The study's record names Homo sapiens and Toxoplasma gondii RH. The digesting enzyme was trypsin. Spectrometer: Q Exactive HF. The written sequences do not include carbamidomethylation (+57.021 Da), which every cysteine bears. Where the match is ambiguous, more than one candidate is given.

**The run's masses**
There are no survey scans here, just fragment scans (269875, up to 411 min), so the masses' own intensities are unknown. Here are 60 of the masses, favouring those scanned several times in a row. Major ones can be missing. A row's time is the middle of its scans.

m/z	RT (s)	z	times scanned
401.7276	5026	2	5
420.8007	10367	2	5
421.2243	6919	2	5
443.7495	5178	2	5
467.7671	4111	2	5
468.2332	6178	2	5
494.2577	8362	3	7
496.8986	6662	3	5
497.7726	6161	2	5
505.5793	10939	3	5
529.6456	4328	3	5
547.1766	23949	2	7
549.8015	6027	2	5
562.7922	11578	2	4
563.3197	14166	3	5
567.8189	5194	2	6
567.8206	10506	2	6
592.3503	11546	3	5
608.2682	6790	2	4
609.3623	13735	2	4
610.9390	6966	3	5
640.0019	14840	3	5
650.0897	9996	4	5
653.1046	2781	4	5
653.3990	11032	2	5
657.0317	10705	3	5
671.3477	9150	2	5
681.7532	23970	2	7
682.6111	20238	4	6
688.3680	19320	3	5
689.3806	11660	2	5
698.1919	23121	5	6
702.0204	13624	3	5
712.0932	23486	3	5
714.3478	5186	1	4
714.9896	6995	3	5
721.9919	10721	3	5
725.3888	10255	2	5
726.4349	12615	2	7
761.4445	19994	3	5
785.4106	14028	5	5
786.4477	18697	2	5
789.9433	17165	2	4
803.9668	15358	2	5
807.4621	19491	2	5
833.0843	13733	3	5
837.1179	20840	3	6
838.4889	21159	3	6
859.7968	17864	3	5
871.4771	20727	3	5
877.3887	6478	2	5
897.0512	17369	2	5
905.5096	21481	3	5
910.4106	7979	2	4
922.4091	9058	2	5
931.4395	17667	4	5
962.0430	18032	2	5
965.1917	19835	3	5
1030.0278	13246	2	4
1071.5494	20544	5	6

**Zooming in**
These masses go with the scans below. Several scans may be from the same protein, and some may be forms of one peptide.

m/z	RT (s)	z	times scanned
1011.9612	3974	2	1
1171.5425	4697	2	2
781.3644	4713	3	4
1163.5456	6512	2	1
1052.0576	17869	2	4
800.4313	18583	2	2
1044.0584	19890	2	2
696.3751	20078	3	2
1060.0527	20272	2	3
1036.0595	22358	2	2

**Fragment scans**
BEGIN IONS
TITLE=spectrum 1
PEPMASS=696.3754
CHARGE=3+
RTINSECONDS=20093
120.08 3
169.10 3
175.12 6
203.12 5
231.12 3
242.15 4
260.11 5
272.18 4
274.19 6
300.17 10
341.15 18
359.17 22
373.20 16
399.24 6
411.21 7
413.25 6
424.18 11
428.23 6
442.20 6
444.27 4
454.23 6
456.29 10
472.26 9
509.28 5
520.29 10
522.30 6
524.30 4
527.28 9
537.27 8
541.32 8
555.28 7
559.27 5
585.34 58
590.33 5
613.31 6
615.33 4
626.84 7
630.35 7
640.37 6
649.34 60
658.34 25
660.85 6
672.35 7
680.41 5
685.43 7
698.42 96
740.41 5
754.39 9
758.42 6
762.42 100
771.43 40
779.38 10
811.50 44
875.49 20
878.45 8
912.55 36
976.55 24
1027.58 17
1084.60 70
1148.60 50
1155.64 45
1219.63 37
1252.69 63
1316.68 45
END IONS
Match: VMQLWLPAGDTLLEM(ox)VVR, very high
Protein: Elongation factor 2, putative (BN1205_043820, B6KID3, Toxoplasma gondii)
Assignments:
- internal PA, 169.10
- y1, 175.12
- a2, 203.12
- b2, 231.12
- internal QL, 242.15
- internal MQ, 260.11
- internal LW-CO, 272.18
- y2, 274.19
- internal LW, 300.17
- internal PAGD, 341.15
- b3, 359.17
- y6-NH3 2+, 373.20
- internal LWL, 413.25
- internal QLW, 428.23
- internal PAGDT, 442.20
- a4, 444.27
- y4-CH4SO, 456.29
- b4, 472.26
- y4, 520.29
- internal QLWL, 541.32
- internal PAGDTL, 555.28
- internal MQLW, 559.27
- y5-CH4SO, 585.34
- a5, 630.35
- y5, 649.34
- b5, 658.34
- y6-CH4SO, 698.42
- b6-NH3, 754.39
- y6, 762.42
- b6, 771.43
- y7-CH4SO, 811.50
- y7, 875.49
- y8-CH4SO, 912.55
- y8, 976.55
- y9-CH4SO, 1027.58
- y10-CH4SO, 1084.60
- y10, 1148.60
- y11-CH4SO, 1155.64
- y11, 1219.63
- y12-CH4SO, 1252.69
- y12, 1316.68

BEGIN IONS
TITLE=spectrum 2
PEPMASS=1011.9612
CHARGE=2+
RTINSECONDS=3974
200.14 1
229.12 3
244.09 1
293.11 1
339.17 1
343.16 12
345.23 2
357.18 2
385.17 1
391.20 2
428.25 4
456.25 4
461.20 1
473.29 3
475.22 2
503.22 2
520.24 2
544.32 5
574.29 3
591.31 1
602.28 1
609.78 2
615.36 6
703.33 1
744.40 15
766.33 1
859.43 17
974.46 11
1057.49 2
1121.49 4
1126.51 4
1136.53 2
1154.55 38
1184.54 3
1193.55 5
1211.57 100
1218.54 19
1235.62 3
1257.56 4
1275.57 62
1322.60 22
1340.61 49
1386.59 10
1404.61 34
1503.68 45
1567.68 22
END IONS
Match: VENLYEGPM(ox)DDEAAQGIR, very high
Protein: Elongation factor 2, putative (BN1205_043820, B6KID3, Toxoplasma gondii)
Assignments:
- b2, 229.12
- internal EN, 244.09
- internal YE, 293.11
- internal ENL-H2O, 339.17
- b3, 343.16
- y3, 345.23
- internal ENL, 357.18
- internal NLY, 391.20
- a4, 428.25
- b4, 456.25
- y4, 473.29
- internal ENLY, 520.24
- y5, 544.32
- b5-NH3, 602.28
- y11 2+, 609.78
- y6, 615.36
- y7, 744.40
- y8, 859.43
- y9, 974.46
- y10-CH4SO, 1057.49
- y10, 1121.49
- y11-CH4SO, 1154.55
- y12-CH4SO, 1211.57
- y11, 1218.54
- y12-H2O, 1257.56
- y12, 1275.57
- y13-CH4SO, 1340.61
- y13-H2O, 1386.59
- y13, 1404.61
- y14-CH4SO, 1503.68
- y14, 1567.68

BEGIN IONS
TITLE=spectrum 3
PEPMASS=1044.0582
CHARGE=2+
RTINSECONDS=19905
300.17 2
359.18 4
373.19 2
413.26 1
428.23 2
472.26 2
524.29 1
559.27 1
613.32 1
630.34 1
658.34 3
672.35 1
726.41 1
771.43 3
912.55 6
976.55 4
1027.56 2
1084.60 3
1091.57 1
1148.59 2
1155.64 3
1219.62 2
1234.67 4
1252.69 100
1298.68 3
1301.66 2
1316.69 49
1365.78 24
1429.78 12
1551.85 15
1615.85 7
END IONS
Same neutral mass as scan 1, in a different charge state, but 3 min earlier. The peaks in common include scan 1's b3, b4, b5, b6, y8, y10, y11 and y12.
Match: VMQLWLPAGDTLLEM(ox)VVR, high
Protein: Elongation factor 2, putative (BN1205_043820, B6KID3, Toxoplasma gondii)
Assignments:
- b3, 359.18
- internal MQL, 373.19
- internal LWL, 413.26
- internal QLW, 428.23
- b4, 472.26
- internal MQLW, 559.27
- a5, 630.34
- b5, 658.34
- b6, 771.43
- y8-CH4SO, 912.55
- y8, 976.55
- y10-CH4SO, 1084.60
- y9, 1091.57
- y10, 1148.59
- y11-CH4SO, 1155.64
- y11, 1219.62
- y12-CH4SO, 1252.69
- y12-H2O, 1298.68
- y12, 1316.69
- y13-CH4SO, 1365.78
- y13, 1429.78
- y14-CH4SO, 1551.85
- y14, 1615.85

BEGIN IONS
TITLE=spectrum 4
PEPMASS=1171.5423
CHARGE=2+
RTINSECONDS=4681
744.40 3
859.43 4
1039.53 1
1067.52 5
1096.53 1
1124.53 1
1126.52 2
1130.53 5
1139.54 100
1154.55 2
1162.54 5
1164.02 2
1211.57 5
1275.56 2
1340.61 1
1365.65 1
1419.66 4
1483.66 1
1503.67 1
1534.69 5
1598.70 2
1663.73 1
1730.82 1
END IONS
Against scan 2, the neutral mass is about 319.16 Da heavier. The peaks in common include scan 2's y7, y8 and y12.
Match: YRVENLYEGPM(ox)DDEAAQGIR, low
Protein: Elongation factor 2, putative (BN1205_043820, B6KID3, Toxoplasma gondii), if the peptide is right
Assignments:
- y7, 744.40
- y8, 859.43
- a8, 1039.53
- b8, 1067.52
- b9, 1124.53
- p-CH4SO 2+, 1139.54
- y11-CH4SO, 1154.55
- p-H2O 2+, 1162.54
- y12-CH4SO, 1211.57
- y12, 1275.56
- y13-CH4SO, 1340.61
- b12-CH4SO, 1419.66
- b12, 1483.66
- y14-CH4SO, 1503.67
- b13-CH4SO, 1534.69
- b13, 1598.70
- y15-NH3, 1663.73

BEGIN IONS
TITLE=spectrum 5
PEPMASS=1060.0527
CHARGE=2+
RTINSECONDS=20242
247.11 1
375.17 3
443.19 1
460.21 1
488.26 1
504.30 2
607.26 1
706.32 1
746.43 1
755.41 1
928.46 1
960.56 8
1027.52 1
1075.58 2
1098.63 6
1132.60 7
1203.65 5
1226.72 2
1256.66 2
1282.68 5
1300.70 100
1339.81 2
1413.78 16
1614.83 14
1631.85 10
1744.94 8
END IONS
Match: VM(ox)QLW(diox)LPAGDTLLEMVVR, high
Protein: Elongation factor 2, putative (BN1205_043820, B6KID3, Toxoplasma gondii)
Assignments:
- b2, 247.11
- b3, 375.17
- b4, 488.26
- y4, 504.30
- internal M(ox)QLW(diox), 607.26
- b5, 706.32
- y6, 746.43
- b6-CH4SO, 755.41
- y8, 960.56
- y9, 1075.58
- y10, 1132.60
- y11, 1203.65
- y12-H2O, 1282.68
- y12, 1300.70
- y13, 1413.78
- y14-NH3, 1614.83
- y14, 1631.85
- y15, 1744.94

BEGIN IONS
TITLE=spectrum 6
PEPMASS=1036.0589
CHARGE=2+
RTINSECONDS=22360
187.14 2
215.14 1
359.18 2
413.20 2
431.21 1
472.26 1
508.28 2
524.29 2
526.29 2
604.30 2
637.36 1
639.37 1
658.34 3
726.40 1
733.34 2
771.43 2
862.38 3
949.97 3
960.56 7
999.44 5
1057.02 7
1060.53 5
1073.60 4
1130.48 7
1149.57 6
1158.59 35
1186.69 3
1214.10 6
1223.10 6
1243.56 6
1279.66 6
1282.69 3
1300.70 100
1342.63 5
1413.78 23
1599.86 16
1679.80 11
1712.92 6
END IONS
Against scan 3, the neutral mass is about 16.00 Da lighter. The peaks in common include scan 3's b3, b4, b5 and b6. Shifted by that mass: scan 3's y8 to 960.56, y12 to 1300.70, y13 to 1413.78, y14 to 1599.86.
Match: VMQLWLPAGDTLLEMVVR, high
Protein: Elongation factor 2, putative (BN1205_043820, B6KID3, Toxoplasma gondii)
Assignments:
- internal TL-CO, 187.14
- internal TL, 215.14
- b3, 359.18
- b4, 472.26
- b5, 658.34
- b6, 771.43
- y8, 960.56
- y12-H2O, 1282.69
- y12, 1300.70
- y13, 1413.78
- y14, 1599.86

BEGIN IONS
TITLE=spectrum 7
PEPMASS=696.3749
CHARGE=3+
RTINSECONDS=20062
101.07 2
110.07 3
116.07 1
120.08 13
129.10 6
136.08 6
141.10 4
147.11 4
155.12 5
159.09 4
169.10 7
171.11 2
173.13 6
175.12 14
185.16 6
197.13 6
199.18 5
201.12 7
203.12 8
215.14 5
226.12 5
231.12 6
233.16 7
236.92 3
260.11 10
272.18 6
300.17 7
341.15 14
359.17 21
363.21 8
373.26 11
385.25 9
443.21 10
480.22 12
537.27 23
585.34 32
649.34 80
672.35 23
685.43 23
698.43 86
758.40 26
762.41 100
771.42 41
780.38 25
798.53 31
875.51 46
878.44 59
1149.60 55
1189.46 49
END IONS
The same precursor as scan 1. The peaks in common include scan 1's b2, b3, b6, y1, y5, y6 and y7.
Match: VMQLWLPAGDTLLEM(ox)VVR, high
Protein: Elongation factor 2, putative (BN1205_043820, B6KID3, Toxoplasma gondii)
Assignments:
- imm(Q), 101.07
- imm(W), 159.09
- y1, 175.12
- a2, 203.12
- internal PAG, 226.12
- b2, 231.12
- internal PAGD, 341.15
- b3, 359.17
- y3, 373.26
- y5-CH4SO, 585.34
- y5, 649.34
- y6, 762.41
- b6, 771.42
- y7, 875.51

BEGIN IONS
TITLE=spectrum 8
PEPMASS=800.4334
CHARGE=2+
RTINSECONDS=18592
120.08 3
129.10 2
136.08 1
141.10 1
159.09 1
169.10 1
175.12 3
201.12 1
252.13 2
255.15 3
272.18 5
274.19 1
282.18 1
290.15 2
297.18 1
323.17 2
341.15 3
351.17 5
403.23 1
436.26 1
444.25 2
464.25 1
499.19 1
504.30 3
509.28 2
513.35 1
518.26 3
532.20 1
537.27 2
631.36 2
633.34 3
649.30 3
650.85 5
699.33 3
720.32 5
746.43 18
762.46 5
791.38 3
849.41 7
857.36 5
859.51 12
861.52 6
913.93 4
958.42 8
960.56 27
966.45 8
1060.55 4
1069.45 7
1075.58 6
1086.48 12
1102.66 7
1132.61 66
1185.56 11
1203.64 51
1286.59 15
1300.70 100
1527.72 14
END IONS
Relative to scan 5, this peptide measures about 519.24 Da lighter. Shared peaks include scan 5's y4, y6, y8, y9, y10, y11 and y12.
Match: WLPAGDTLLEMVVR, very high
Protein: Elongation factor 2, putative (BN1205_043820, B6KID3, Toxoplasma gondii)
Assignments:
- internal PA-CO, 141.10
- imm(W), 159.09
- internal PA, 169.10
- y1, 175.12
- a2, 272.18
- y2, 274.19
- internal LPA, 282.18
- internal PAGD, 341.15
- y4, 504.30
- y5, 633.34
- y12 2+, 650.85
- y6, 746.43
- y7, 859.51
- y8, 960.56
- y9, 1075.58
- y10, 1132.61
- y11, 1203.64
- y12, 1300.70

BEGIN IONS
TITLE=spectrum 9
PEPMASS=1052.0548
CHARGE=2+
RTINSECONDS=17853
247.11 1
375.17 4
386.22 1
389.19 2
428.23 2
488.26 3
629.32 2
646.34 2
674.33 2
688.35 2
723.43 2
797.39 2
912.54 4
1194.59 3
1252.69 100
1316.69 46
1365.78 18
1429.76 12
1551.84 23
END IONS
Against scan 1, this peptide measures about 15.99 Da heavier. Shared peaks include scan 1's y12. Moved by the same mass: that scan's b2 to 247.11, b3 to 375.17, b4 to 488.26, b5 to 674.33.
Match: VM(ox)QLWLPAGDTLLEM(ox)VVR, high
Protein: Elongation factor 2, putative (BN1205_043820, B6KID3, Toxoplasma gondii)
Assignments:
- b2, 247.11
- b3, 375.17
- internal M(ox)QL, 389.19
- internal QLW, 428.23
- b4, 488.26
- a5, 646.34
- b5, 674.33
- y12-CH4SO, 1252.69
- y12, 1316.69
- y13-CH4SO, 1365.78
- y13, 1429.76

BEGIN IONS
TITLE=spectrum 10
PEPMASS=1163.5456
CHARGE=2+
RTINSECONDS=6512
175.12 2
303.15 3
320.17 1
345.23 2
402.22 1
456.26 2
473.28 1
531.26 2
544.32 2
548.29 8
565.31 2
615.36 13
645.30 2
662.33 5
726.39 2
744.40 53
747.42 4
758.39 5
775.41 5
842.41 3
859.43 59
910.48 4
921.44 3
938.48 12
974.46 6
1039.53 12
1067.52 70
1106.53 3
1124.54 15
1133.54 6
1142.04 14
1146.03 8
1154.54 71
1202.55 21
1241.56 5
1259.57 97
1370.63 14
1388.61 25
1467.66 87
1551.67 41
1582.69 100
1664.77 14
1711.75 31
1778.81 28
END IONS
Relative to scan 2, the neutral mass is about 303.17 Da heavier. The peaks in common include that scan's y3, y4, y5, y6, y7, y8 and y9.
Match: YRVENLYEGPMDDEAAQGIR, very high
Protein: Elongation factor 2, putative (BN1205_043820, B6KID3, Toxoplasma gondii)
Assignments:
- y1, 175.12
- b2-NH3, 303.15
- b2, 320.17
- y3, 345.23
- b3-NH3, 402.22
- y4-NH3, 456.26
- y4, 473.28
- b4-NH3, 531.26
- y5, 544.32
- b4, 548.29
- y6, 615.36
- b5-NH3, 645.30
- b5, 662.33
- y7-H2O, 726.39
- y7, 744.40
- a6, 747.42
- b6-NH3, 758.39
- b6, 775.41
- y8-NH3, 842.41
- y8, 859.43
- a7, 910.48
- b7-NH3, 921.44
- b7, 938.48
- y9, 974.46
- a8, 1039.53
- b8, 1067.52
- b9-H2O, 1106.53
- b9, 1124.54
- p-H2O 2+, 1154.54
- y11, 1202.55
- y12-H2O, 1241.56
- y12, 1259.57
- y13, 1388.61
- b12, 1467.66
- y14, 1551.67
- b13, 1582.69
- y15, 1664.77
- b14, 1711.75
- y16, 1778.81

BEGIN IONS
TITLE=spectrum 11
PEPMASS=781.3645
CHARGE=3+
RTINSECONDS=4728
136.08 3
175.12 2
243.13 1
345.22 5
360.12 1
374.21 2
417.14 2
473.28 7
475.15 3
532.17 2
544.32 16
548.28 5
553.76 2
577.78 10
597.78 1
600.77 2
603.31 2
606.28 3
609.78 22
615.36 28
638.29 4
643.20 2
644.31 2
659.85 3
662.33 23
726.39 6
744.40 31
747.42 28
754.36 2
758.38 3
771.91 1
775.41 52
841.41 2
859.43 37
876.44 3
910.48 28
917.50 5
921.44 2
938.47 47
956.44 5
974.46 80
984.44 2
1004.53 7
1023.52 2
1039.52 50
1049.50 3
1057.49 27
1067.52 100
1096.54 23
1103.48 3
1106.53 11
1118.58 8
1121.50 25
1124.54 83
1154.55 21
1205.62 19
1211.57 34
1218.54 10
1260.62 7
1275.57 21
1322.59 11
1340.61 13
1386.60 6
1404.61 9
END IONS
Against scan 10, this peptide measures about 16.00 Da heavier. The peaks in common include that scan's y1, y3, y4, y5, y6, y7, y8 and y9. Moved by the same mass: scan 10's y11 to 1218.54, y12 to 1275.57, y13 to 1404.61.
Match: YRVENLYEGPM(ox)DDEAAQGIR, very high
Protein: Elongation factor 2, putative (BN1205_043820, B6KID3, Toxoplasma gondii)
Assignments:
- imm(Y), 136.08
- y1, 175.12
- y3, 345.22
- internal PM(ox)D, 360.12
- internal GPM(ox)D, 417.14
- y4, 473.28
- internal PM(ox)DD, 475.15
- y5, 544.32
- b4, 548.28
- b9-H2O 2+, 553.76
- y11-CH4SO 2+, 577.78
- y11-H2O 2+, 600.77
- y12-CH4SO 2+, 606.28
- y11 2+, 609.78
- y6, 615.36
- y12 2+, 638.29
- b5, 662.33
- y7-H2O, 726.39
- y7, 744.40
- a6, 747.42
- b6-NH3, 758.38
- b6, 775.41
- y8, 859.43
- a7, 910.48
- b7, 938.47
- y9-H2O, 956.44
- y9, 974.46
- a8, 1039.52
- y10-CH4SO, 1057.49
- b8, 1067.52
- a9, 1096.54
- y10-H2O, 1103.48
- b9-H2O, 1106.53
- y10, 1121.50
- b9, 1124.54
- y11-CH4SO, 1154.55
- y12-CH4SO, 1211.57
- y11, 1218.54
- y12, 1275.57
- y13-CH4SO, 1340.61
- y13-H2O, 1386.60
- y13, 1404.61

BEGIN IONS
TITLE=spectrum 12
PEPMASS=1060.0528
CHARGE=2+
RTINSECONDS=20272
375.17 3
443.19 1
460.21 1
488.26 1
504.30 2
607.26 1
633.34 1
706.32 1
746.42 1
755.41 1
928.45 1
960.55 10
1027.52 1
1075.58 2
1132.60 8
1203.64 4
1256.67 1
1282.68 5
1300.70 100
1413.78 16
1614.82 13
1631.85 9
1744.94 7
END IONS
The same precursor as scan 5. Shared peaks include scan 5's y8, y9, y10, y11, y12, y13, y14 and y15.
Match: VM(ox)QLW(diox)LPAGDTLLEMVVR, high
Protein: Elongation factor 2, putative (BN1205_043820, B6KID3, Toxoplasma gondii)
Assignments:
- b3, 375.17
- b4, 488.26
- y4, 504.30
- internal M(ox)QLW(diox), 607.26
- y5, 633.34
- b5, 706.32
- y6, 746.42
- b6-CH4SO, 755.41
- y8, 960.55
- y9, 1075.58
- y10, 1132.60
- y11, 1203.64
- y12-H2O, 1282.68
- y12, 1300.70
- y13, 1413.78
- y14-NH3, 1614.82
- y14, 1631.85
- y15, 1744.94

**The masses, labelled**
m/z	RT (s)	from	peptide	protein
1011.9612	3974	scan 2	VENLYEGPM(ox)DDEAAQGIR	Elongation factor 2, putative (B6KID3)
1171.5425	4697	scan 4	YRVENLYEGPM(ox)DDEAAQGIR (uncertain)	Elongation factor 2, putative (B6KID3), if the peptide is right
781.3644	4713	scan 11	YRVENLYEGPM(ox)DDEAAQGIR	Elongation factor 2, putative (B6KID3)
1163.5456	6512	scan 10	YRVENLYEGPMDDEAAQGIR	Elongation factor 2, putative (B6KID3)
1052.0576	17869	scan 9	VM(ox)QLWLPAGDTLLEM(ox)VVR	Elongation factor 2, putative (B6KID3)
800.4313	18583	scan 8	WLPAGDTLLEMVVR	Elongation factor 2, putative (B6KID3)
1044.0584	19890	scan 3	VMQLWLPAGDTLLEM(ox)VVR	Elongation factor 2, putative (B6KID3)
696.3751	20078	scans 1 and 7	VMQLWLPAGDTLLEM(ox)VVR	Elongation factor 2, putative (B6KID3)
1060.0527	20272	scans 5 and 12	VM(ox)QLW(diox)LPAGDTLLEMVVR	Elongation factor 2, putative (B6KID3)
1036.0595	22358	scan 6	VMQLWLPAGDTLLEMVVR	Elongation factor 2, putative (B6KID3)

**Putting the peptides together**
- Scans 1, 2, 3, 5, 6, 7, 8, 9, 10, 11 and 12: 4 peptides of Elongation factor 2, putative (BN1205_043820, B6KID3, Toxoplasma gondii). These scans cover residues 313-330 and 341-360 of its 832 residues. Scan 4 may belong here too.